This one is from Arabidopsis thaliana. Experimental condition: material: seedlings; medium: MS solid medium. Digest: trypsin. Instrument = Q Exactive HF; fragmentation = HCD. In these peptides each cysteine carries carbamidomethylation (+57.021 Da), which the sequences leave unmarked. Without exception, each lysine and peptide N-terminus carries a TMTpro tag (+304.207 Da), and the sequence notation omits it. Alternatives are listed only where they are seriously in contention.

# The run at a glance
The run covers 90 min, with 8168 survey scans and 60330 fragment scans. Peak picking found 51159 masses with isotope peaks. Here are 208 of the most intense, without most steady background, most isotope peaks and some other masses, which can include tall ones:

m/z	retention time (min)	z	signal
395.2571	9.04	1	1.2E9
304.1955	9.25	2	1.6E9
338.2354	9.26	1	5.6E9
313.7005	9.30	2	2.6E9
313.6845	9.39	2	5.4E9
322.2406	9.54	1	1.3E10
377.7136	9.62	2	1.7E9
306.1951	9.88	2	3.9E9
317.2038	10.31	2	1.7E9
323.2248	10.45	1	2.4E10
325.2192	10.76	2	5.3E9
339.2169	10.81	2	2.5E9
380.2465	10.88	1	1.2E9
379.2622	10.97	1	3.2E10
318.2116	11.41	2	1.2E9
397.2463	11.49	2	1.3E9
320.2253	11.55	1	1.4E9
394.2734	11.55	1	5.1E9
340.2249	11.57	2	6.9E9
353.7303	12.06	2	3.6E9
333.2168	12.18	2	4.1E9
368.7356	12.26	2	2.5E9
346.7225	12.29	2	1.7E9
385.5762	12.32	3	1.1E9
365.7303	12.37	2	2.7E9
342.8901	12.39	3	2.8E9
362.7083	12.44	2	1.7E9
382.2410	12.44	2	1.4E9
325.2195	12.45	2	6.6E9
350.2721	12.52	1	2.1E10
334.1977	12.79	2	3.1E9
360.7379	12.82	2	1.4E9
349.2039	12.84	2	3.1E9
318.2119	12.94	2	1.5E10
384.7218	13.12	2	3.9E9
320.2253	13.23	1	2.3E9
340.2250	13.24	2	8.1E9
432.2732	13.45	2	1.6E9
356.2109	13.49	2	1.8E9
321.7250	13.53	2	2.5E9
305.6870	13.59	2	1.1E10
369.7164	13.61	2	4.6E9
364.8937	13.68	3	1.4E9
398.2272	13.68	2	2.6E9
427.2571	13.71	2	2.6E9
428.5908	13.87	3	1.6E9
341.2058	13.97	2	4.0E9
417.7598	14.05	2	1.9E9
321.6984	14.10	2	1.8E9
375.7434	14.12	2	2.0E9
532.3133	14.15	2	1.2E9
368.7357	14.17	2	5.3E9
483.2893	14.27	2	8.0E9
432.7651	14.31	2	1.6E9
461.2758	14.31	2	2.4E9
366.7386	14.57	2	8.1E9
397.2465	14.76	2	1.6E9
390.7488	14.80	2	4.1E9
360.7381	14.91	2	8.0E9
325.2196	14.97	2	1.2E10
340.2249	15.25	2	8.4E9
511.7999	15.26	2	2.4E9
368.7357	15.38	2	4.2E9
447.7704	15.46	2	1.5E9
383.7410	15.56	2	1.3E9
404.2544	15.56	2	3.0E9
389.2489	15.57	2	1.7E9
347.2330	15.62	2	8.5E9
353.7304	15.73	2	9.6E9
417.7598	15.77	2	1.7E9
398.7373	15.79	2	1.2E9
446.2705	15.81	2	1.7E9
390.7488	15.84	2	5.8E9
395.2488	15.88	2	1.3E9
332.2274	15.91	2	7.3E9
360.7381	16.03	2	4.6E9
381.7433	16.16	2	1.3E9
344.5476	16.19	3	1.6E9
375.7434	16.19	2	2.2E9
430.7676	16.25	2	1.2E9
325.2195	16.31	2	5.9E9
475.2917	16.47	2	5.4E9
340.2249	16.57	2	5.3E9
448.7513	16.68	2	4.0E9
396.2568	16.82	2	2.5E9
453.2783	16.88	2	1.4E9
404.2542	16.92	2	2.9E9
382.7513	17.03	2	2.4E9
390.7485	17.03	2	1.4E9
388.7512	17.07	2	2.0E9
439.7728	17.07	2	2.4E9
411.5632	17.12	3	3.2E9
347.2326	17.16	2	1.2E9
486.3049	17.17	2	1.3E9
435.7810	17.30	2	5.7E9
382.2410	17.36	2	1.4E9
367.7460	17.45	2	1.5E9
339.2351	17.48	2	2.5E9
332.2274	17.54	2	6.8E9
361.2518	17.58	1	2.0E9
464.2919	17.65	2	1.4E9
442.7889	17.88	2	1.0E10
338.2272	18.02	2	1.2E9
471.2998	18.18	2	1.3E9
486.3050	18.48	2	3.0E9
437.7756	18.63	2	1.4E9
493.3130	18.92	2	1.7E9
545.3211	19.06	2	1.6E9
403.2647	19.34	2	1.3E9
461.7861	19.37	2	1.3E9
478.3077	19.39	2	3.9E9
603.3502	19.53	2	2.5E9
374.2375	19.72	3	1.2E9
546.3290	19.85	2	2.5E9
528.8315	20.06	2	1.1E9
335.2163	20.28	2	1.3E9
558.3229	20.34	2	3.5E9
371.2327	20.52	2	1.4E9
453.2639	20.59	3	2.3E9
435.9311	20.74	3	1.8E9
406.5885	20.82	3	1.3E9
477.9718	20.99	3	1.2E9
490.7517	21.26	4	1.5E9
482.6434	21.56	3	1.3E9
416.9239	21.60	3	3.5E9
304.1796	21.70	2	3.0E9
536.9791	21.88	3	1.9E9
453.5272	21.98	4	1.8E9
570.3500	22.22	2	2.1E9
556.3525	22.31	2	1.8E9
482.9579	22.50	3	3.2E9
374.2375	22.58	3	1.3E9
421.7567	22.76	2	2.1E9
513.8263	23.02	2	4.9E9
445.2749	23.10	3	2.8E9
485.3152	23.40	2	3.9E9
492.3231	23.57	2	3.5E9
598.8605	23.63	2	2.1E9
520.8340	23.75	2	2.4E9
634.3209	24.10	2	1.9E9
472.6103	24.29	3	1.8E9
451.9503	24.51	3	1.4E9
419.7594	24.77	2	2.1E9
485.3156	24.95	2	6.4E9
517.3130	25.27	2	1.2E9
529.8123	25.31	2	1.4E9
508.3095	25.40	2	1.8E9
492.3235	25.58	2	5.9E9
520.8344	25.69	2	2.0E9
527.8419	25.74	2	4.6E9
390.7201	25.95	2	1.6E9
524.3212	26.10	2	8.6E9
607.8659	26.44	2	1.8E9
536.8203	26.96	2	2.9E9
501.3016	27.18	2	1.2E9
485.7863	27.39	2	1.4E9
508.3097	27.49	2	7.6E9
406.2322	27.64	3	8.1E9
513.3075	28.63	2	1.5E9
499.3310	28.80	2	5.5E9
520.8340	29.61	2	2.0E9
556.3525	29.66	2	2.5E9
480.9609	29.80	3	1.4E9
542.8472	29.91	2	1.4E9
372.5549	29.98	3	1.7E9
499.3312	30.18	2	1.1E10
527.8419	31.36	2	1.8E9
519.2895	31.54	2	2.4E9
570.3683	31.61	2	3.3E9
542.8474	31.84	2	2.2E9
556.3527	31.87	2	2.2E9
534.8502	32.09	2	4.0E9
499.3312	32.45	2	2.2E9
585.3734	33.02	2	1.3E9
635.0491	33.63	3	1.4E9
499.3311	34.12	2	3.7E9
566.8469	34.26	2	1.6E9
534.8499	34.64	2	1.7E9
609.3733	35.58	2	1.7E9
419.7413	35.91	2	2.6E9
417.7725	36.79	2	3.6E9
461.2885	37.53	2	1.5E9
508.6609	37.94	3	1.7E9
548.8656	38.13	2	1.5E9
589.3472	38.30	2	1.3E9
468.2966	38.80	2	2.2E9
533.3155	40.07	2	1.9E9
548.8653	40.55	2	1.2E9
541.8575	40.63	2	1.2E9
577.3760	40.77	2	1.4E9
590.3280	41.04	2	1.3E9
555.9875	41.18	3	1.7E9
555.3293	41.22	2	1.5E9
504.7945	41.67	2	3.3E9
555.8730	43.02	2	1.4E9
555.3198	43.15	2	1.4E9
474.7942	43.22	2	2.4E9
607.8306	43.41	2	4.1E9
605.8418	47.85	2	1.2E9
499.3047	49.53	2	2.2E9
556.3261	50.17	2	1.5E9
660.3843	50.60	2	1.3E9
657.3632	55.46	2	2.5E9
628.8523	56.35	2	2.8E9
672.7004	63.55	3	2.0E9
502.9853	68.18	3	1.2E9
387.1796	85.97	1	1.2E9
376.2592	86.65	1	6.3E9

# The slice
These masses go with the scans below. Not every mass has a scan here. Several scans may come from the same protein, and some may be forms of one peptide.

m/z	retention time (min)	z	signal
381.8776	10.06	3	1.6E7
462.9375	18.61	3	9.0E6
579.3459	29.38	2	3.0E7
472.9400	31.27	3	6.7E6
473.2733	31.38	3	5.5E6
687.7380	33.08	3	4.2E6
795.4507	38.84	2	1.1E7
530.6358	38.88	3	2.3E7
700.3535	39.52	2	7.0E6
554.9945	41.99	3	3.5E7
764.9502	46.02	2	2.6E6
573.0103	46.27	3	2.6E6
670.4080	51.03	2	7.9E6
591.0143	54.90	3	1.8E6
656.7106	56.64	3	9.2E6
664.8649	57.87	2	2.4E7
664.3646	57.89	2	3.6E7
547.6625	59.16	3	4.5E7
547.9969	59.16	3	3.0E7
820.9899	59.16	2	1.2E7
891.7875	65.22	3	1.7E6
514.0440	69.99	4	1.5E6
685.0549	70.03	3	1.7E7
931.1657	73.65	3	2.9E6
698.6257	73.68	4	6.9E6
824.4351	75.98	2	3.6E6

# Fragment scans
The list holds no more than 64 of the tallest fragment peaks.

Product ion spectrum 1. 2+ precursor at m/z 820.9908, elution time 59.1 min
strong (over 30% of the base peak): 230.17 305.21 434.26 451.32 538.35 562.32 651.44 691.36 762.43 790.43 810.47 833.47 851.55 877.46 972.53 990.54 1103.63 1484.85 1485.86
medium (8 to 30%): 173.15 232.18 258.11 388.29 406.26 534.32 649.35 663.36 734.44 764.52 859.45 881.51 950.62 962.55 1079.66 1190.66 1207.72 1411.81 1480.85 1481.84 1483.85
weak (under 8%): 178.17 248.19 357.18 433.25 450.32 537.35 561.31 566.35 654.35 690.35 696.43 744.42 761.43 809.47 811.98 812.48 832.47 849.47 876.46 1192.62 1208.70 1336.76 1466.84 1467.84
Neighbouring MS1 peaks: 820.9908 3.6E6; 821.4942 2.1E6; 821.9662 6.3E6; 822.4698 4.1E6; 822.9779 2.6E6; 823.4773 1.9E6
Interpretation: EQEVSLLSK [firm]
From: N-terminal acetyltransferase A complex auxiliary subunit NAA15 (NAA15, Q8VZM1)
Peak labels:
258.11,int(QE)
305.21,whole tag
357.18,int(QEV)
406.26,a(1)
434.26,b(1)
451.32,y(1)
534.32,a(2)
538.35,y(2)
562.32,b(2)
651.44,y(3)
663.36,a(3)
691.36,b(3)
764.52,y(4)
790.43,b(4)
811.98,p-18^2
812.48,p-17^2
849.47,a(5)
851.55,y(5)
859.45,b(5)-18
877.46,b(5)
950.62,y(6)
962.55,a(6)
972.53,b(6)-18
990.54,b(6)
1079.66,y(7)
1103.63,b(7)
1190.66,b(8)
1207.72,y(8)
Likely co-fragmented peptide: EQSLAPFDK (2+), giving y(2) 566.35, b(3) 649.35, b(4) 762.43, y(4) 810.47, b(5) 833.47, y(5) 881.51, b(8) 1192.62

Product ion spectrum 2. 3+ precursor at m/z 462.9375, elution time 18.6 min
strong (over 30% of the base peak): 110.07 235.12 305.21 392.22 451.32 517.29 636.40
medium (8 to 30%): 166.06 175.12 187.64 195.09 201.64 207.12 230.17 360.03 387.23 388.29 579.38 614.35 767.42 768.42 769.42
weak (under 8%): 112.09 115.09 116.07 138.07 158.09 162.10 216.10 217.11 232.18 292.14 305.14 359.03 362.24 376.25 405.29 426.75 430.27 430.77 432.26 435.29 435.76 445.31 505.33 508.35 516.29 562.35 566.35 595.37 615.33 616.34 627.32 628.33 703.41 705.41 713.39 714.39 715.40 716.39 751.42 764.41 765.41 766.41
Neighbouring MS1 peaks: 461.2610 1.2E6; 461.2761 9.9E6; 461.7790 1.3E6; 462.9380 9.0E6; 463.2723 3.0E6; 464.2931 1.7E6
Interpretation: PDPHGQK [firm]
From: N-terminal acetyltransferase A complex auxiliary subunit NAA15 (NAA15, Q8VZM1)
Peak labels:
110.07,imm H
292.14,int(PHG)
305.21,whole tag
387.23,y(4)^2
435.76,y(5)^2
451.32,y(1)
517.29,b(2)
562.35,y(2)-17
579.38,y(2)
614.35,b(3)
636.40,y(3)

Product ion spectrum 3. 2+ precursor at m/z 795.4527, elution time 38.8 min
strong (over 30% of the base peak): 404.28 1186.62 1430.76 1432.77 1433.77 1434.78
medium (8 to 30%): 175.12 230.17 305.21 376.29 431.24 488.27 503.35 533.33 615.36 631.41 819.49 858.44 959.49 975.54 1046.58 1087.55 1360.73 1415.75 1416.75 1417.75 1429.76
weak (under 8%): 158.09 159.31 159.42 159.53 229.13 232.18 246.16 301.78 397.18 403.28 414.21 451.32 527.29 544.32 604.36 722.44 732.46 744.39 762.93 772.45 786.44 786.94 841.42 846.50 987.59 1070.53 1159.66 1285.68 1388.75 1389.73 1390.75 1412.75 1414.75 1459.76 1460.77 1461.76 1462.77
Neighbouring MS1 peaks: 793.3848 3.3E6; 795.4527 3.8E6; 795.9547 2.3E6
Interpretation: VVQTNEALGQAR [firm]
From: N-terminal acetyltransferase A complex auxiliary subunit NAA15 (NAA15, Q8VZM1)
Peak labels:
158.09,y(1)-17
175.12,y(1)
229.13,y(2)-17
246.16,y(2)
305.21,whole tag
376.29,a(1)
404.28,b(1)
414.21,y(4)-17
431.24,y(4)
503.35,b(2)
527.29,y(5)-17
544.32,y(5)
615.36,y(6)
631.41,b(3)
732.46,b(4)
744.39,y(7)
786.44,p-18^2
786.94,p-17^2
841.42,y(8)-17
846.50,b(5)
858.44,y(8)
959.49,y(9)
975.54,b(6)
1046.58,b(7)
1070.53,y(10)-17
1087.55,y(10)
1159.66,b(8)
1186.62,y(11)

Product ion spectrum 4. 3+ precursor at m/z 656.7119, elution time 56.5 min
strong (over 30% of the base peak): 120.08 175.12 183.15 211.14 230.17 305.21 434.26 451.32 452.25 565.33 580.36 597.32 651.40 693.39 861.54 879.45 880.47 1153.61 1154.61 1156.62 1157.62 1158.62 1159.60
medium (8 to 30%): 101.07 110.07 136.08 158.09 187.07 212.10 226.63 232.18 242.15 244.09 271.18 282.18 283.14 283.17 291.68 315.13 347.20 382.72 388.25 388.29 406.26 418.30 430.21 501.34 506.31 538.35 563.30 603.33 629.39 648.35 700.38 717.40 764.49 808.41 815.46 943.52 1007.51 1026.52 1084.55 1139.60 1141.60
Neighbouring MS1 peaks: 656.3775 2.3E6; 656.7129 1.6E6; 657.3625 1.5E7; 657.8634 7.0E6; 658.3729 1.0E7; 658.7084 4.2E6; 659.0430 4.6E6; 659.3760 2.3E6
Interpretation: M[+15.9949]LQADQVPLAEK isolated at M+1 [firm]
From: N-terminal acetyltransferase A complex auxiliary subunit NAA15 (NAA15, Q8VZM1)
Peak labels:
101.07,imm Q
282.18,int(PLA)
305.21,whole tag
315.13,int(QAD)
451.32,y(1)
452.25,b(1)
501.34,b(2)-64
565.33,b(2)
580.36,y(2)
629.39,b(3)-64
651.40,y(3)
693.39,b(3)
815.46,b(5)-64
861.54,y(5)
879.45,b(5)
943.52,b(6)-64
1007.51,b(6)

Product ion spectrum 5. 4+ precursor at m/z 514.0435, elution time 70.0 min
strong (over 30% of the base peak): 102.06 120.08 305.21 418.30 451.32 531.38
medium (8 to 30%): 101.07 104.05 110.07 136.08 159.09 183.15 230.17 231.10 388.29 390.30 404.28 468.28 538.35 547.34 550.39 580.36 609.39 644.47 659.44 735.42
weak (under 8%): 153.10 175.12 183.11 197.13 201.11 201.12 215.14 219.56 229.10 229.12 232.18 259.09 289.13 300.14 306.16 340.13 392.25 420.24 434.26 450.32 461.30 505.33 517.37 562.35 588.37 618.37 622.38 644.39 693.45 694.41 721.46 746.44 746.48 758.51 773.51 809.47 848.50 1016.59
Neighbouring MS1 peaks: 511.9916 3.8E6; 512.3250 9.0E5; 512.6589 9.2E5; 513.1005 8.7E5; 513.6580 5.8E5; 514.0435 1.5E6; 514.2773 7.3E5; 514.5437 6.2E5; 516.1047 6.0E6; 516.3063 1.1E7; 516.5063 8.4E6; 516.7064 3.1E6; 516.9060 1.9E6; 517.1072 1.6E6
Interpretation: LIQVEEPMAEASK [firm]
From: N-terminal acetyltransferase A complex auxiliary subunit NAA15 (NAA15, Q8VZM1)
Peak labels:
101.07,imm Q
102.06,imm E
104.05,imm M
300.14,int(PMA)
305.21,whole tag
390.30,a(1)
418.30,b(1)
451.32,y(1)
531.38,b(2)
538.35,y(2)
609.39,y(3)
659.44,b(3)
758.51,b(4)
809.47,y(5)
1016.59,b(6)

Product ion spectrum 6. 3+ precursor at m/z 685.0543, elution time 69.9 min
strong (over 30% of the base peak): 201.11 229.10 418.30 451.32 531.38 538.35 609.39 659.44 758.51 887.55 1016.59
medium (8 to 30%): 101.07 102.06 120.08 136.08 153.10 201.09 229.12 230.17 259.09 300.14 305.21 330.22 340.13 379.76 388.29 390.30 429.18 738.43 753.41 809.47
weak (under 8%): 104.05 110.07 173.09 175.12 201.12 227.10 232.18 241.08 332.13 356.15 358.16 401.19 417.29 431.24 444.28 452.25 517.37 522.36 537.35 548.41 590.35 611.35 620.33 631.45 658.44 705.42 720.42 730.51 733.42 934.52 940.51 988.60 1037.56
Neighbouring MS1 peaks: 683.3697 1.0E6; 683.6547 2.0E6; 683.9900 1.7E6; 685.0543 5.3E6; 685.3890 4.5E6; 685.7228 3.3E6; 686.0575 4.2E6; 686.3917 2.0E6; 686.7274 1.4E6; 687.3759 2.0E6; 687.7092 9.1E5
The same neutral mass as scan 5, at another charge and at about the same time. The peaks in common include scan 5's b(2), b(3), b(4), b(6), y(1), y(2), y(3) and y(5).
Interpretation: LIQVEEPMAEASK [firm]
From: N-terminal acetyltransferase A complex auxiliary subunit NAA15 (NAA15, Q8VZM1)
Peak labels:
101.07,imm Q
102.06,imm E
104.05,imm M
173.09,int(AE-28)
201.09,int(AE)
201.11,int(PM-28)
201.12,int(VE-28)
227.10,int(EP)
229.10,int(PM)
229.12,int(VE)
241.08,int(EE-18)
259.09,int(EE)
300.14,int(PMA)
305.21,whole tag
332.13,int(MAE)
356.15,int(EEP)
358.16,int(VEE)
390.30,a(1)
418.30,b(1)
429.18,int(EPMA)
451.32,y(1)
531.38,b(2)
538.35,y(2)
609.39,y(3)
631.45,a(3)
659.44,b(3)
720.42,y(4)-18
730.51,a(4)
738.43,y(4)
758.51,b(4)
809.47,y(5)
887.55,b(5)
940.51,y(6)
988.60,a(6)
1016.59,b(6)
1037.56,y(7)

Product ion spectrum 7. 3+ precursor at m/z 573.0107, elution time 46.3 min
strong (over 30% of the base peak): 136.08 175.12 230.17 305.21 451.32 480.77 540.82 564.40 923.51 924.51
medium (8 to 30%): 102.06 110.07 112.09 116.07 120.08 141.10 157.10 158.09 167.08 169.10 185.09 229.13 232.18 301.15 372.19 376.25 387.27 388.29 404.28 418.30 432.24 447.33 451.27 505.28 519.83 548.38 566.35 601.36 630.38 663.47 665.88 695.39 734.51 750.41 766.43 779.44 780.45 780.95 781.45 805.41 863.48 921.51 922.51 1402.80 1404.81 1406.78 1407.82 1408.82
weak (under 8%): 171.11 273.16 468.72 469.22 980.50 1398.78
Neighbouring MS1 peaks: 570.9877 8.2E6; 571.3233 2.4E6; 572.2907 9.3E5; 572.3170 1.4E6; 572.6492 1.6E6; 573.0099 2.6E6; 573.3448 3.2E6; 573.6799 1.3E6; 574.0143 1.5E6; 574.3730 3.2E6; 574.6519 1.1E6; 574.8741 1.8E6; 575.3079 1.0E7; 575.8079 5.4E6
Interpretation: KTEAYELVR [firm]
From: N-terminal acetyltransferase A complex auxiliary subunit NAA15 (NAA15, Q8VZM1)
Peak labels:
102.06,imm E
112.09,imm R-17
136.08,imm Y
158.09,y(1)-17
175.12,y(1)
305.21,whole tag
387.27,y(3)
519.83,b(4)^2
601.36,b(5)^2
665.88,b(6)^2
750.41,y(6)
980.50,y(8)

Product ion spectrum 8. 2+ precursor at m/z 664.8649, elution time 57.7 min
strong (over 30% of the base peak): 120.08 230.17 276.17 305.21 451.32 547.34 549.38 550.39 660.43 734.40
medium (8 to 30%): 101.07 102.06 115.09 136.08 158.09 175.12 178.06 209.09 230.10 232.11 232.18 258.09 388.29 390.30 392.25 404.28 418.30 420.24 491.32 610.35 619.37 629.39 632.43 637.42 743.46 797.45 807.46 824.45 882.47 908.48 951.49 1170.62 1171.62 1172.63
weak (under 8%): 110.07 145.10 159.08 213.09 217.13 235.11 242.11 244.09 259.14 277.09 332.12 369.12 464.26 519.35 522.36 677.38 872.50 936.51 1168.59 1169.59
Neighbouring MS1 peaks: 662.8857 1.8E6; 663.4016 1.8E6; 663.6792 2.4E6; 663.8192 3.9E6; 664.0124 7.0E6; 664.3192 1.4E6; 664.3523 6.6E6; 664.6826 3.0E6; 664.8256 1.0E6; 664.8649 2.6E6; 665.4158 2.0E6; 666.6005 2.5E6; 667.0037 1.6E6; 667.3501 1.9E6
Interpretation: DLSGFVETR isolated at M+1 [fair]
From: N-terminal acetyltransferase A complex auxiliary subunit NAA15 (NAA15, Q8VZM1), if the peptide is right
Peak labels:
102.06,imm E
120.08,imm F
158.09,y(1)-17
175.12,y(1)
259.14,y(2)-17
276.17,y(2)
305.21,whole tag
392.25,a(1)
420.24,b(1)
677.38,b(4)
824.45,b(5)
908.48,y(8)

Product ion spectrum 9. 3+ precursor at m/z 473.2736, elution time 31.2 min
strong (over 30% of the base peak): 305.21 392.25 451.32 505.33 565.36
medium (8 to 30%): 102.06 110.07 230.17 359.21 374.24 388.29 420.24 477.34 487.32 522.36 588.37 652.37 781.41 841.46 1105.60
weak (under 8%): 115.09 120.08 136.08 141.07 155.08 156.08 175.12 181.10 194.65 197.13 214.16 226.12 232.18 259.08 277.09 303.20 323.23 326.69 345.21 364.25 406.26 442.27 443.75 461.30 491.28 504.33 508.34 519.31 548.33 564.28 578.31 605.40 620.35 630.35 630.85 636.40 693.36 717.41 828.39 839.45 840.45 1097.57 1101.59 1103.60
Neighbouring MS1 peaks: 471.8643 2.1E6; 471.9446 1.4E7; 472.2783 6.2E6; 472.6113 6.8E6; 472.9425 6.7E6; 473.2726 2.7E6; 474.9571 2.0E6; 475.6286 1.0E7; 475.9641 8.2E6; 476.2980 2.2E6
Interpretation: SLM[+15.9949]EANK isolated at M+1 [firm]
From: N-terminal acetyltransferase A complex auxiliary subunit NAA15 (NAA15, Q8VZM1)
Peak labels:
102.06,imm E
259.08,int(M[+15.9949]E-18)
277.09,int(M[+15.9949]E)
305.21,whole tag
364.25,a(1)
392.25,b(1)
451.32,y(1)
477.34,a(2)
487.32,b(2)-18
505.33,b(2)
548.33,y(2)-17
565.36,y(2)
588.37,b(3)-64
636.40,y(3)
652.37,b(3)
717.41,b(4)-64
781.41,b(4)

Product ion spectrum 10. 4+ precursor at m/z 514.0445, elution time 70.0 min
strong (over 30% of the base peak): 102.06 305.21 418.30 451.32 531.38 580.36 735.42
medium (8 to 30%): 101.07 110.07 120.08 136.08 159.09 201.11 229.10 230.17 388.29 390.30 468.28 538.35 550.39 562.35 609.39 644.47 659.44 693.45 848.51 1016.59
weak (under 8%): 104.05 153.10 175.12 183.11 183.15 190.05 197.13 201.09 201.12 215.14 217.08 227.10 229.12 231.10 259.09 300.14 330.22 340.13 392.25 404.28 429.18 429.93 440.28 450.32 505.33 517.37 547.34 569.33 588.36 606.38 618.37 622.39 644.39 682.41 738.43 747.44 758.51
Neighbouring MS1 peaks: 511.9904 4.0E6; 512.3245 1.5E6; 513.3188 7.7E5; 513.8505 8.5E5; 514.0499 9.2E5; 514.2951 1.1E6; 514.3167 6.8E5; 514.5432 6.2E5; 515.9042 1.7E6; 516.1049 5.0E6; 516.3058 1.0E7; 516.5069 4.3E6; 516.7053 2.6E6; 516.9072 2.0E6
The same precursor as scan 5 and at about the same time. Recurring here: that scan's b(1), b(2), b(3), b(4), b(6), y(1), y(2) and y(3).
Interpretation: LIQVEEPMAEASK [firm]
From: N-terminal acetyltransferase A complex auxiliary subunit NAA15 (NAA15, Q8VZM1)
Peak labels:
101.07,imm Q
102.06,imm E
104.05,imm M
300.14,int(PMA)
305.21,whole tag
390.30,a(1)
418.30,b(1)
429.18,int(EPMA)
451.32,y(1)
531.38,b(2)
538.35,y(2)
609.39,y(3)
659.44,b(3)
738.43,y(4)
758.51,b(4)
1016.59,b(6)

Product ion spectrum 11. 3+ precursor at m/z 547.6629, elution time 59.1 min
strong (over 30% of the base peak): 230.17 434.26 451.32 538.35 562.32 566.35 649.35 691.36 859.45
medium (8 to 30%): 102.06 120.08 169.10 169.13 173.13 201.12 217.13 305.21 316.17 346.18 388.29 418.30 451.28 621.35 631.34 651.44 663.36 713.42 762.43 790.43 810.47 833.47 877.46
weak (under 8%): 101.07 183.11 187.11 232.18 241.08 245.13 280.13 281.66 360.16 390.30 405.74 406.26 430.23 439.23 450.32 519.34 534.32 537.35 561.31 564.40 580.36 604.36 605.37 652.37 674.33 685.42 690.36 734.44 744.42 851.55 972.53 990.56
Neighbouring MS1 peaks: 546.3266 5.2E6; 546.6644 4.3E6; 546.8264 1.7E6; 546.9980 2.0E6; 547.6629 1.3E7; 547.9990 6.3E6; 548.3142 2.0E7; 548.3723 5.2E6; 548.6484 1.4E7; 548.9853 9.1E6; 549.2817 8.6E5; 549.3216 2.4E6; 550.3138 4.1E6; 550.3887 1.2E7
The same neutral mass as scan 1, at another charge and at about the same time. The peaks in common include that scan's b(2), b(3), b(4), b(5), y(1), y(2), y(3) and y(5).
Interpretation: EQEVSLLSK [firm]
From: N-terminal acetyltransferase A complex auxiliary subunit NAA15 (NAA15, Q8VZM1)
Peak labels:
101.07,imm Q
102.06,imm E
169.10,int(VS-18)
173.13,int(SL-28)
183.11,int(SL-18)
187.11,int(VS)
201.12,int(SL)
305.21,whole tag
406.26,a(1)
434.26,b(1)
451.32,y(1)
534.32,a(2)
538.35,y(2)
562.32,b(2)
604.36,y(8)^2
651.44,y(3)
663.36,a(3)
674.33,b(3)-17
691.36,b(3)
790.43,b(4)
851.55,y(5)
859.45,b(5)-18
877.46,b(5)
972.53,b(6)-18
Likely co-fragmented peptide: EQSLAPFDK (3+), giving y(2) 566.35, b(3) 649.35, y(3) 713.42, b(4) 762.43, y(4) 810.47, b(5) 833.47

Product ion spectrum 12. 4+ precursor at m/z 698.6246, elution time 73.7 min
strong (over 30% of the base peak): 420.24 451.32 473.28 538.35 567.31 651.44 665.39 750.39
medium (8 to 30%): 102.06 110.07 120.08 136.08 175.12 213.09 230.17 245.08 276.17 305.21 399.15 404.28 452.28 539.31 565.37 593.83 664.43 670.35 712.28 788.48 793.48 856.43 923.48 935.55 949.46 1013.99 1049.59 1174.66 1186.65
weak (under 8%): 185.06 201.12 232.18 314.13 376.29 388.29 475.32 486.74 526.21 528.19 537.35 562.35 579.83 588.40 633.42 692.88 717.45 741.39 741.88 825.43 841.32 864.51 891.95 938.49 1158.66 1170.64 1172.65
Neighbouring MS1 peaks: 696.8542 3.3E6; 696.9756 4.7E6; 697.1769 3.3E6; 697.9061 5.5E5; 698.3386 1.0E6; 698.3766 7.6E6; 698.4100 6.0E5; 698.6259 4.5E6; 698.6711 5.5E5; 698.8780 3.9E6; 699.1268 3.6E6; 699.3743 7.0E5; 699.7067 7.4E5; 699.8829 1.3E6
Interpretation: FIVEAANHPTDPDADEILSK isolated at M+1 [firm]
From: Glutamate dehydrogenase 2 (GDH2, Q38946)
Peak labels:
102.06,imm E
110.07,imm H
120.08,imm F
201.12,int(LS)
213.09,int(DP)
245.08,int(DE)
305.21,whole tag
314.13,int(PTD)
399.15,int(DPDA)
451.32,y(1)
452.28,b(1)
526.21,int(PTDPD)
528.19,int(PDADE)
538.35,y(2)
565.37,b(2)
593.83,b(8)^2
633.42,y(3)-18
651.44,y(3)
664.43,b(3)
692.88,b(10)^2
741.39,b(11)-18^2
741.88,b(11)-17^2
750.39,b(11)^2
793.48,b(4)
856.43,b(13)^2
864.51,b(5)
891.95,b(14)^2
935.55,b(6)
949.46,b(15)^2
1013.99,b(16)^2
1049.59,b(7)
1158.66,a(8)
1186.65,b(8)

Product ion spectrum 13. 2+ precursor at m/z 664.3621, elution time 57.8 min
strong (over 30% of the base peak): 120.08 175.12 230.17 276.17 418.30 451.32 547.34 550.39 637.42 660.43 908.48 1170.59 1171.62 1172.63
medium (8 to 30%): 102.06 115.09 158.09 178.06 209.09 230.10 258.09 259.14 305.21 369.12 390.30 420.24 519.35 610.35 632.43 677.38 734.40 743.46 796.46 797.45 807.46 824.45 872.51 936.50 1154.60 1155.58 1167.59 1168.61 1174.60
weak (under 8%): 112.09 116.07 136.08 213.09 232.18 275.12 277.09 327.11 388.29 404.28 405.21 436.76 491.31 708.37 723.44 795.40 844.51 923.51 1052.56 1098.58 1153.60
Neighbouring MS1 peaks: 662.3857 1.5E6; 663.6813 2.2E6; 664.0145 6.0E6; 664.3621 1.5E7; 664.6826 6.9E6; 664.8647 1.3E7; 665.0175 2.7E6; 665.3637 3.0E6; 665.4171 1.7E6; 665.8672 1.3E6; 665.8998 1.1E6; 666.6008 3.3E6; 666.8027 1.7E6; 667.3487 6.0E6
Interpretation: DLSGFVETR [firm]
From: N-terminal acetyltransferase A complex auxiliary subunit NAA15 (NAA15, Q8VZM1)
Peak labels:
102.06,imm E
112.09,imm R-17
120.08,imm F
158.09,y(1)-17
175.12,y(1)
259.14,y(2)-17
276.17,y(2)
305.21,whole tag
405.21,y(3)
420.24,b(1)
677.38,b(4)
708.37,y(6)
795.40,y(7)
796.46,a(5)
824.45,b(5)
908.48,y(8)
923.51,b(6)
1052.56,b(7)
1153.60,b(8)
1154.60,b(8) M+1
Likely co-fragmented peptide: LEIM[+15.9949]EPCCSVK (3+), giving y(1) 451.32, b(2) 547.34, y(2) 550.39, y(3) 637.42, b(3) 660.43, y(4) 797.45, b(4) 807.46, b(5) 936.50

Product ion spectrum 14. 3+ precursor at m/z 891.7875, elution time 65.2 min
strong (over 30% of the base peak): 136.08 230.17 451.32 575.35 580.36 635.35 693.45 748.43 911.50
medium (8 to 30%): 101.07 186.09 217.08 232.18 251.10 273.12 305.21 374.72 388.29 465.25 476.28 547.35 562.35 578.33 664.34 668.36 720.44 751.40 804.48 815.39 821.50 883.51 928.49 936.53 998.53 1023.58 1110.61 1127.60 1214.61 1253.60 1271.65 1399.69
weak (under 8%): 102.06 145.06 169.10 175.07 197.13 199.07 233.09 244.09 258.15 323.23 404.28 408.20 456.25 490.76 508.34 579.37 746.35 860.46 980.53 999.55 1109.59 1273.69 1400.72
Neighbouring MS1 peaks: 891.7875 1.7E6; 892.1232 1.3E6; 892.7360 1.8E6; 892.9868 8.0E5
Interpretation: CLGLYSESGQYSSDQIEK isolated at M+1 [firm]
From: N-terminal acetyltransferase A complex auxiliary subunit NAA15 (NAA15, Q8VZM1)
Peak labels:
101.07,imm Q
102.06,imm E
136.08,imm Y
145.06,int(SG)
175.07,int(SS)
186.09,int(GQ)
199.07,int(SE-18)
217.08,int(SE)
233.09,int(YS-18)
244.09,int(DQ)
251.10,int(YS)
273.12,int(SGQ)
305.21,whole tag
451.32,y(1)
465.25,b(1)
562.35,y(2)-18
578.33,b(2)
580.36,y(2)
635.35,b(3)
693.45,y(3)
720.44,a(4)
748.43,b(4)
804.48,y(4)-17
821.50,y(4)
911.50,b(5)
936.53,y(5)
998.53,b(6)
1214.61,b(8)
1399.69,b(10)

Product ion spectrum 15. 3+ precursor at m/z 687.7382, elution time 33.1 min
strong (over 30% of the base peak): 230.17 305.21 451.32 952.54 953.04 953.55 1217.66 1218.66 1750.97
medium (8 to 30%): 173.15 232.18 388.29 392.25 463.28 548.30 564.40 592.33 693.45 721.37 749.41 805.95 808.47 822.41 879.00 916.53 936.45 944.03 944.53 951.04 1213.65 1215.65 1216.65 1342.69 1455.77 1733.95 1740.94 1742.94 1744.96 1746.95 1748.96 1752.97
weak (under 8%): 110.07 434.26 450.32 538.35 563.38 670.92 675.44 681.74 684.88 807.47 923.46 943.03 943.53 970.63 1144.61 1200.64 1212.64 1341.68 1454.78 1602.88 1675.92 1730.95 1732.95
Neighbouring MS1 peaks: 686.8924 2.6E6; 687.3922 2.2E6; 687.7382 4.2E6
Interpretation: SAEETNKEIK [firm]
From: hypothetical protein (AT9943_LOCUS8460, A0A7G2EEB1)
Peak labels:
305.21,whole tag
392.25,b(1)
451.32,y(1)
463.28,b(2)
563.38,y(4)^2
564.40,y(2)
592.33,b(3)
670.92,y(6)^2
675.44,y(3)-18
681.74,p-18^3
684.88,b(7)^2
693.45,y(3)
721.37,b(4)
749.41,b(8)^2
805.95,b(9)^2
822.41,b(5)
936.45,b(6)

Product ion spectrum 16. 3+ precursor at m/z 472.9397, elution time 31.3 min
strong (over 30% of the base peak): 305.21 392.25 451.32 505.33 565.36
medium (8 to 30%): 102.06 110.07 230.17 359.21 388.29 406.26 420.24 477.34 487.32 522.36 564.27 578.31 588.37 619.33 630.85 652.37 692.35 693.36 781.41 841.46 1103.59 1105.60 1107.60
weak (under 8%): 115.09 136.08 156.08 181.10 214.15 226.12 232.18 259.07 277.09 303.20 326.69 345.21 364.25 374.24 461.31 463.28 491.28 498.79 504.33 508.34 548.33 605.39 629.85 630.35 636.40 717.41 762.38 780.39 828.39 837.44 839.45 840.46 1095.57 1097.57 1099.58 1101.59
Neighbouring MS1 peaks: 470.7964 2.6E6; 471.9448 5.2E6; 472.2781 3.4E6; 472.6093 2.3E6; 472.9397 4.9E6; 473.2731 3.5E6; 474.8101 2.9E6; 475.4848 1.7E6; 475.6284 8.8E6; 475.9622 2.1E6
Interpretation: SLM[+15.9949]EANK [firm]
From: N-terminal acetyltransferase A complex auxiliary subunit NAA15 (NAA15, Q8VZM1)
Peak labels:
102.06,imm E
305.21,whole tag
364.25,a(1)
392.25,b(1)
451.32,y(1)
477.34,a(2)
487.32,b(2)-18
505.33,b(2)
548.33,y(2)-17
565.36,y(2)
588.37,b(3)-64
636.40,y(3)
652.37,b(3)
717.41,b(4)-64
781.41,b(4)

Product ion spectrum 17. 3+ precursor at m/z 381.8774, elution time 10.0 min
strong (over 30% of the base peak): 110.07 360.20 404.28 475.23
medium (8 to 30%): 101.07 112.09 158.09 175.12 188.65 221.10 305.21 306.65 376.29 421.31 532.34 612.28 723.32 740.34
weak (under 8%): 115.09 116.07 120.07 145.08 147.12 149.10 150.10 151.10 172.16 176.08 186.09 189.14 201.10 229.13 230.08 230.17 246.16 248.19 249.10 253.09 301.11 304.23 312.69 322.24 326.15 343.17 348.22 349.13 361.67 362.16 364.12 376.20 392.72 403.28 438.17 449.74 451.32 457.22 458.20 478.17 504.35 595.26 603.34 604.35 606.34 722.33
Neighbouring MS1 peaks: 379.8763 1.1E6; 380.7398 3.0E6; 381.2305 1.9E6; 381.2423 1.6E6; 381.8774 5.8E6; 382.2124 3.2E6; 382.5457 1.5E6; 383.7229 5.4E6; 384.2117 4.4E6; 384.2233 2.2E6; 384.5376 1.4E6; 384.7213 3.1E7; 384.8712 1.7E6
Interpretation: VQHDNAR [firm]
From: Glutamate dehydrogenase 2 (GDH2, Q38946) (or a close relative)
Peak labels:
101.07,imm Q
110.07,imm H
112.09,imm R-17
158.09,y(1)-17
175.12,y(1)
186.09,int(NA)
229.13,y(2)-17
230.08,int(DN)
246.16,y(2)
253.09,int(HD)
301.11,int(DNA)
305.21,whole tag
306.65,y(5)^2
343.17,y(3)-17
360.20,y(3)
361.67,y(6)-18^2
362.16,y(6)-17^2
376.20,p-17^3
376.29,a(1)
392.72,b(4)^2
404.28,b(1)
438.17,int(HDNA)
449.74,b(5)^2
457.22,y(4)-18
458.20,y(4)-17
475.23,y(4)
504.35,a(2)
532.34,b(2)
595.26,y(5)-17
612.28,y(5)
722.33,y(6)-18
723.32,y(6)-17
740.34,y(6)

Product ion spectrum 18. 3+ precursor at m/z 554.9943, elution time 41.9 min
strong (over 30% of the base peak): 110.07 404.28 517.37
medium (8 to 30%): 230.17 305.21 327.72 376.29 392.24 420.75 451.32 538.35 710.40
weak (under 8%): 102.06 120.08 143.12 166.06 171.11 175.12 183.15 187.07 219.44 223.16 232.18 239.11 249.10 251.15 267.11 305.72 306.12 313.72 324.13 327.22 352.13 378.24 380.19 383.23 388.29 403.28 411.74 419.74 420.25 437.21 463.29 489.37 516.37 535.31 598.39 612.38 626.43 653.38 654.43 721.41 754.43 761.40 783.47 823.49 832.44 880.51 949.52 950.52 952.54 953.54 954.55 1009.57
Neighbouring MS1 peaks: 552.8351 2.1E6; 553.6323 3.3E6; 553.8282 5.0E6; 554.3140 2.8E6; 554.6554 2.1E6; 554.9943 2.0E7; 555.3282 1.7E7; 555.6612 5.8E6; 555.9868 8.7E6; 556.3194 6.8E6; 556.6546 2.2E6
Interpretation: VLHEGLGDSK [firm]
From: 3-hydroxyacyl-CoA dehydrogenase family protein (At3g15290, Q9LDF5)
Peak labels:
102.06,imm E
110.07,imm H
143.12,int(GL-28)
171.11,int(GL)
187.07,int(EG)
223.16,int(LH-28)
239.11,int(HE-28)
249.10,int(HE-18)
251.15,int(LH)
267.11,int(HE)
305.21,whole tag
306.12,int(HEG-18)
324.13,int(HEG)
327.72,b(3)^2
376.29,a(1)
380.19,int(LHE)
383.23,b(4)-18^2
392.24,b(4)^2
404.28,b(1)
411.74,b(5)-18^2
420.75,b(5)^2
437.21,int(LHEG)
451.32,y(1)
489.37,a(2)
517.37,b(2)
538.35,y(2)
626.43,a(3)
653.38,y(3)
654.43,b(3)
710.40,y(4)
783.47,b(4)
823.49,y(5)
880.51,y(6)

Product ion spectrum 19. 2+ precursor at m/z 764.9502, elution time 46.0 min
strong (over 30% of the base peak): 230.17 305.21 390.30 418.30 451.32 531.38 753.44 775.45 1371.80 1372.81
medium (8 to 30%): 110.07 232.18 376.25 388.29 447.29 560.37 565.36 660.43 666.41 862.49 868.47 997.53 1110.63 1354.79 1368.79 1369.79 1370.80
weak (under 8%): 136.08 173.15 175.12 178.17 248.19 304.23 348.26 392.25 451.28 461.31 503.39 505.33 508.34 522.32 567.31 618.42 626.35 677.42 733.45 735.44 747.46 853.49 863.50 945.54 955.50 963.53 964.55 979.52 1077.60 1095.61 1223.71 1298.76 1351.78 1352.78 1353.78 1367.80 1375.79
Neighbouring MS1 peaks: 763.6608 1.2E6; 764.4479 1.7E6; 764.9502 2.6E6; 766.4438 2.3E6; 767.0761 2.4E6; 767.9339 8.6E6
Interpretation: IIEDSTNK isolated at M+1 [firm]
From: N-terminal acetyltransferase A complex auxiliary subunit NAA15 (NAA15, Q8VZM1)
Peak labels:
305.21,whole tag
390.30,a(1)
418.30,b(1)
451.32,y(1)
503.39,a(2)
531.38,b(2)
565.36,y(2)
660.43,b(3)
666.41,y(3)
735.44,y(4)-18
747.46,a(4)
753.44,y(4)
775.45,b(4)
862.49,b(5)
868.47,y(5)
963.53,b(6)

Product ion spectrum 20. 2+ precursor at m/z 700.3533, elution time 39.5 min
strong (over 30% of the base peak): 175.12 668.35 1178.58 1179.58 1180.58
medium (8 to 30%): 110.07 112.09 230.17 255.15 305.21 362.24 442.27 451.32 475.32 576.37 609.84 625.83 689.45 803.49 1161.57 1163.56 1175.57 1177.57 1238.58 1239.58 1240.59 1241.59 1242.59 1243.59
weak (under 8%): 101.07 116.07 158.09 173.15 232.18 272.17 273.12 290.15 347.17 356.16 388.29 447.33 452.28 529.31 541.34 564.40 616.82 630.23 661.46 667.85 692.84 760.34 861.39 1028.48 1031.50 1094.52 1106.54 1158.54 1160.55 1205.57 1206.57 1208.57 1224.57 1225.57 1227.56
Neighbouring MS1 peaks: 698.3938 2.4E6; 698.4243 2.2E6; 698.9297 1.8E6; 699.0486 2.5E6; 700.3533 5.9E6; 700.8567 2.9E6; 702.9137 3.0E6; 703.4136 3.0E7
Interpretation: GLTLNCM[+15.9949]DR [firm]
From: N-terminal acetyltransferase A complex auxiliary subunit NAA15 (NAA15, Q8VZM1)
Peak labels:
112.09,imm R-17
158.09,y(1)-17
175.12,y(1)
273.12,y(2)-17
290.15,y(2)
305.21,whole tag
362.24,b(1)
447.33,a(2)
475.32,b(2)
576.37,b(3)
661.46,a(4)
668.35,p-64^2
689.45,b(4)
760.34,y(6)-64
803.49,b(5)
861.39,y(7)-64

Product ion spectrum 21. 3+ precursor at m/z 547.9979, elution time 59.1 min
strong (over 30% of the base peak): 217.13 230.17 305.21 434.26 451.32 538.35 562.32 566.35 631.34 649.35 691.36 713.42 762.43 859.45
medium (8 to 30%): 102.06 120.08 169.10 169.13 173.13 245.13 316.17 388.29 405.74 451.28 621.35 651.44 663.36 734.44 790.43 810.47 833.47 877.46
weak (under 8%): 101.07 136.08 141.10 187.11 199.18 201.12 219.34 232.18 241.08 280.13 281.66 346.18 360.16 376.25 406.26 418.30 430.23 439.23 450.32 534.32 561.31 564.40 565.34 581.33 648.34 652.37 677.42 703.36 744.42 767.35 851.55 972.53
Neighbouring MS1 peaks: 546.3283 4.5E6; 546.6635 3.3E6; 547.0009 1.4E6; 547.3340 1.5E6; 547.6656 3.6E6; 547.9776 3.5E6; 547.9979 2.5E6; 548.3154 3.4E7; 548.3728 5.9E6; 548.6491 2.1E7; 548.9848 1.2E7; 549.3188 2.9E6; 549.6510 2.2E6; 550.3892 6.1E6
Interpretation: EQEVSLLSK isolated at M+1 [firm]
From: N-terminal acetyltransferase A complex auxiliary subunit NAA15 (NAA15, Q8VZM1)
Peak labels:
101.07,imm Q
102.06,imm E
305.21,whole tag
406.26,a(1)
434.26,b(1)
451.32,y(1)
534.32,a(2)
538.35,y(2)
562.32,b(2)
651.44,y(3)
663.36,a(3)
691.36,b(3)
762.43,a(4)
790.43,b(4)
851.55,y(5)
859.45,b(5)-18
877.46,b(5)
972.53,b(6)-18

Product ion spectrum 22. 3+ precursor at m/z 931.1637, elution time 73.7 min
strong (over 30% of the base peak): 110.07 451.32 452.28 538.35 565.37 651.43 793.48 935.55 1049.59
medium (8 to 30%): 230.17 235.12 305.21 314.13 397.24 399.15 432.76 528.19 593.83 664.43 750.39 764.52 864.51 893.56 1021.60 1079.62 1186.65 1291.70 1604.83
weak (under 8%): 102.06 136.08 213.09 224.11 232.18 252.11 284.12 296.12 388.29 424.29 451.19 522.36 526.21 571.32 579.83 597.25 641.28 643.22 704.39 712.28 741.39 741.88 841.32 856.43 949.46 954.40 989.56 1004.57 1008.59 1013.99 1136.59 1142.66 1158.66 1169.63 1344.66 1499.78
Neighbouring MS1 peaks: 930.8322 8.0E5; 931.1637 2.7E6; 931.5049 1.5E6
Interpretation: FIVEAANHPTDPDADEILSK isolated at M+1 [firm]
From: Glutamate dehydrogenase 2 (GDH2, Q38946)
Peak labels:
102.06,imm E
110.07,imm H
213.09,int(DP)
224.11,int(NH-28)
235.12,int(HP)
252.11,int(NH)
284.12,int(PDA)
296.12,int(PTD-18)
305.21,whole tag
314.13,int(PTD)
399.15,int(DPDA)
424.29,a(1)
451.19,int(HPTD)
451.32,y(1)
452.28,b(1)
526.21,int(PTDPD)
528.19,int(PDADE)
538.35,y(2)
565.37,b(2)
593.83,b(8)^2
597.25,int(PTDPDA)
641.28,int(PDADEI)
651.43,y(3)
664.43,b(3)
741.39,b(11)-18^2
741.88,b(11)-17^2
750.39,b(11)^2
764.52,y(4)
793.48,b(4)
856.43,b(13)^2
864.51,b(5)
893.56,y(5)
935.55,b(6)
949.46,b(15)^2
1008.59,y(6)
1013.99,b(16)^2
1021.60,a(7)
1049.59,b(7)
1079.62,y(7)
1158.66,a(8)
1169.63,b(8)-17
1186.65,b(8)
1291.70,y(9)
1499.78,b(11)
1604.83,y(12)

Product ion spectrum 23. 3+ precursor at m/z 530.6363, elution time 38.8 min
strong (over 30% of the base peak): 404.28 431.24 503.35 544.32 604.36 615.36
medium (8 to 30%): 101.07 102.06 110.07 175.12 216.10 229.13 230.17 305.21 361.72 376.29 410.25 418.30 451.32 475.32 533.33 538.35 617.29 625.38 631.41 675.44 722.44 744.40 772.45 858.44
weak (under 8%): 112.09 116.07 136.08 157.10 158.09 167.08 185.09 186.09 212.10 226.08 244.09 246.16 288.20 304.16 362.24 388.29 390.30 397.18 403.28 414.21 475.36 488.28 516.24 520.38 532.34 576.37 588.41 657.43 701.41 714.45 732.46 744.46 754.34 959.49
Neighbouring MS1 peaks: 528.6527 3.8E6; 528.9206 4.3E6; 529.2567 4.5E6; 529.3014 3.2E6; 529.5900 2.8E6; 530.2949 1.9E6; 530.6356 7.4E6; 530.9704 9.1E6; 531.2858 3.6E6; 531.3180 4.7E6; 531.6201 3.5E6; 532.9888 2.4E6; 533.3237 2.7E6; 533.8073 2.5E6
The same neutral mass as scan 3, in a different charge state and at about the same time. Recurring here: that scan's y(1), y(2), y(4), y(5), y(6), y(7), y(8) and y(9).
Interpretation: VVQTNEALGQAR [firm]
From: N-terminal acetyltransferase A complex auxiliary subunit NAA15 (NAA15, Q8VZM1)
Peak labels:
101.07,imm Q
102.06,imm E
112.09,imm R-17
158.09,y(1)-17
175.12,y(1)
186.09,int(GQ)
216.10,int(TN)
226.08,int(NE-18)
229.13,y(2)-17
244.09,int(NE)
246.16,y(2)
305.21,whole tag
376.29,a(1)
404.28,b(1)
414.21,y(4)-17
431.24,y(4)
475.36,a(2)
503.35,b(2)
544.32,y(5)
615.36,y(6)
631.41,b(3)
714.45,b(4)-18
732.46,b(4)
744.40,y(7)
858.44,y(8)
959.49,y(9)
Likely co-fragmented peptide: VEAPAPPSSK (3+), giving y(1) 451.32, b(2) 533.33, y(2) 538.35, b(3) 604.36, y(3) 625.38, b(4) 701.41, y(4) 722.44, b(5) 772.45

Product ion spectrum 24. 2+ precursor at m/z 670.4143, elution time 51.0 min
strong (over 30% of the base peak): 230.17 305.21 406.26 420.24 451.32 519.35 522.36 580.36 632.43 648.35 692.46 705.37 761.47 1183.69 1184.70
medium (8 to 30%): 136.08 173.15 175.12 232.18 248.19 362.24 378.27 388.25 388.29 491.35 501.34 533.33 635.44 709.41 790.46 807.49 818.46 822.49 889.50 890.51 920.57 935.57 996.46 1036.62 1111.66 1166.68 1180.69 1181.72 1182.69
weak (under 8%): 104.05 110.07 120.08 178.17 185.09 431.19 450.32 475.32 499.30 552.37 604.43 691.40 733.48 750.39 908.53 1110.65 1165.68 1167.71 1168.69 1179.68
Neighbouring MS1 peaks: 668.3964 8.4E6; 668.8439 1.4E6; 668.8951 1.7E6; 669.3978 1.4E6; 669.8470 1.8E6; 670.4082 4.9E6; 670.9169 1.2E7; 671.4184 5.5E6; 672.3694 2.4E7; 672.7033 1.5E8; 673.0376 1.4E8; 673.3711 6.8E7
Interpretation: DLDGIAK [good]
From: 3-hydroxyacyl-CoA dehydrogenase family protein (At3g15290, Q9LDF5)
Peak labels:
305.21,whole tag
420.24,b(1)
451.32,y(1)
522.36,y(2)
533.33,b(2)
635.44,y(3)
648.35,b(3)
692.46,y(4)
705.37,b(4)
790.46,y(5)-17
807.49,y(5)
818.46,b(5)
889.50,b(6)
920.57,y(6)

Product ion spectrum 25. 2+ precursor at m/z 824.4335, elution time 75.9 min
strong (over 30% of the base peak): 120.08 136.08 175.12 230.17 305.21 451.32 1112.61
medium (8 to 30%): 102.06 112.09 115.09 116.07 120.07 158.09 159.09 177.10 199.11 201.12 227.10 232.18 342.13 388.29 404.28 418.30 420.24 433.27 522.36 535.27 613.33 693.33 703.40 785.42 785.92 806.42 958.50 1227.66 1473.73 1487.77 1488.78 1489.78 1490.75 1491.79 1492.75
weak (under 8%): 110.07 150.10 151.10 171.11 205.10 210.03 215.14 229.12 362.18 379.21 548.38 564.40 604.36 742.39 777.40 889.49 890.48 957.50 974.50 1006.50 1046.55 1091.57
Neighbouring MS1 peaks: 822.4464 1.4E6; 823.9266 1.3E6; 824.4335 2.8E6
Interpretation: DDGTLVSYIGFR isolated at M+1 [good]
From: Glutamate dehydrogenase 2 (GDH2, Q38946)
Peak labels:
112.09,imm R-17
120.08,imm F
136.08,imm Y
158.09,y(1)-17
175.12,y(1)
305.21,whole tag
362.18,y(3)-17
379.21,y(3)
420.24,b(1)
535.27,b(2)
693.33,b(4)
742.39,y(6)
806.42,b(5)
974.50,b(7)-18
1112.61,y(10)

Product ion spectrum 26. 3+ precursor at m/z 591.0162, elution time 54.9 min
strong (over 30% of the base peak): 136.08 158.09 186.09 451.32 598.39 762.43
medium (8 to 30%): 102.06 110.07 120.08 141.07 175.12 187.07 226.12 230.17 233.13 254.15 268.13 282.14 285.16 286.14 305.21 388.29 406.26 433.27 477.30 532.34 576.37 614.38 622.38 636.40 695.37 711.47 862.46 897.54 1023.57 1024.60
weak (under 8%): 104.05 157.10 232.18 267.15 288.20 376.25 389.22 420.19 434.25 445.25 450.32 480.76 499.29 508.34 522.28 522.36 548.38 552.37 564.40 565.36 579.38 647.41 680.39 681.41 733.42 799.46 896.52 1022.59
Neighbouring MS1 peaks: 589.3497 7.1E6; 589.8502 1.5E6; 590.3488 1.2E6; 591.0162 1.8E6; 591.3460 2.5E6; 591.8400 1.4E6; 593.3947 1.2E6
Interpretation: TAVADIPYGGAK [firm]
From: Glutamate dehydrogenase 2 (GDH2, Q38946)
Peak labels:
136.08,imm Y
186.09,int(GGA)
286.14,int(VAD)
305.21,whole tag
406.26,b(1)
451.32,y(1)
477.30,b(2)
522.36,y(2)
548.38,a(3)
576.37,b(3)
579.38,y(3)
636.40,y(4)
762.43,b(5)
799.46,y(5)
896.52,y(6)

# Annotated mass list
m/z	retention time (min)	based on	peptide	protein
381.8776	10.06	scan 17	VQHDNAR	GDH2 (or a close relative)
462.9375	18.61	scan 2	PDPHGQK	NAA15
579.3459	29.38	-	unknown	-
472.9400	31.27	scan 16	SLM[+15.9949]EANK	NAA15
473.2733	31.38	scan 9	SLM[+15.9949]EANK isolated at M+1	NAA15
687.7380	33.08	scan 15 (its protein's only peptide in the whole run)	SAEETNKEIK	hypothetical protein (A0A7G2EEB1) (rests on one peptide)
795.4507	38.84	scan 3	VVQTNEALGQAR	NAA15
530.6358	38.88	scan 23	VVQTNEALGQAR	NAA15
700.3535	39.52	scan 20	GLTLNCM[+15.9949]DR	NAA15
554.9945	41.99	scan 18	VLHEGLGDSK	3-hydroxyacyl-CoA dehydrogenase family protein (Q9LDF5)
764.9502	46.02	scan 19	IIEDSTNK isolated at M+1	NAA15
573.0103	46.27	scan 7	KTEAYELVR	NAA15
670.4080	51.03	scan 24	DLDGIAK	3-hydroxyacyl-CoA dehydrogenase family protein (Q9LDF5)
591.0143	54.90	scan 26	TAVADIPYGGAK	GDH2
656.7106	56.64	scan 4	M[+15.9949]LQADQVPLAEK isolated at M+1	NAA15
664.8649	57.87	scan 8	DLSGFVETR isolated at M+1 (uncertain)	NAA15, if the peptide is right
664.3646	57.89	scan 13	DLSGFVETR	NAA15
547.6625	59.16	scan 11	EQEVSLLSK	NAA15
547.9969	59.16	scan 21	EQEVSLLSK isolated at M+1	NAA15
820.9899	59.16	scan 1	EQEVSLLSK	NAA15
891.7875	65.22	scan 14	CLGLYSESGQYSSDQIEK isolated at M+1	NAA15
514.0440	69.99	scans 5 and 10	LIQVEEPMAEASK	NAA15
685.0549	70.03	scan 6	LIQVEEPMAEASK	NAA15
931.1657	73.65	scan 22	FIVEAANHPTDPDADEILSK isolated at M+1	GDH2
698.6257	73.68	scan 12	FIVEAANHPTDPDADEILSK isolated at M+1	GDH2
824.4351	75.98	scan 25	DDGTLVSYIGFR isolated at M+1	GDH2

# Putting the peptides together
- Scans 1, 2, 3, 4, 5, 6, 7, 9, 10, 11, 13, 14, 16, 19, 20, 21 and 23: 11 peptides of N-terminal acetyltransferase A complex auxiliary subunit NAA15 (NAA15, Q8VZM1). These scans cover residues 50-67, 126-134, 227-235, 266-283, 458-469, 636-655, 747-753 and 787-806 of its 897 residues. Scan 8 may belong here too.
- Scans 12, 17, 22, 25 and 26: 4 peptides of Glutamate dehydrogenase 2 (GDH2, Q38946). These scans cover residues 44-62, 91-102 and 306-325 of its 411 residues. 1 of the peptides could also come from a close relative.
- Scans 18 and 24: 2 peptides of 3-hydroxyacyl-CoA dehydrogenase family protein (At3g15290, Q9LDF5). These scans cover residues 104-110 and 247-256 of its 294 residues.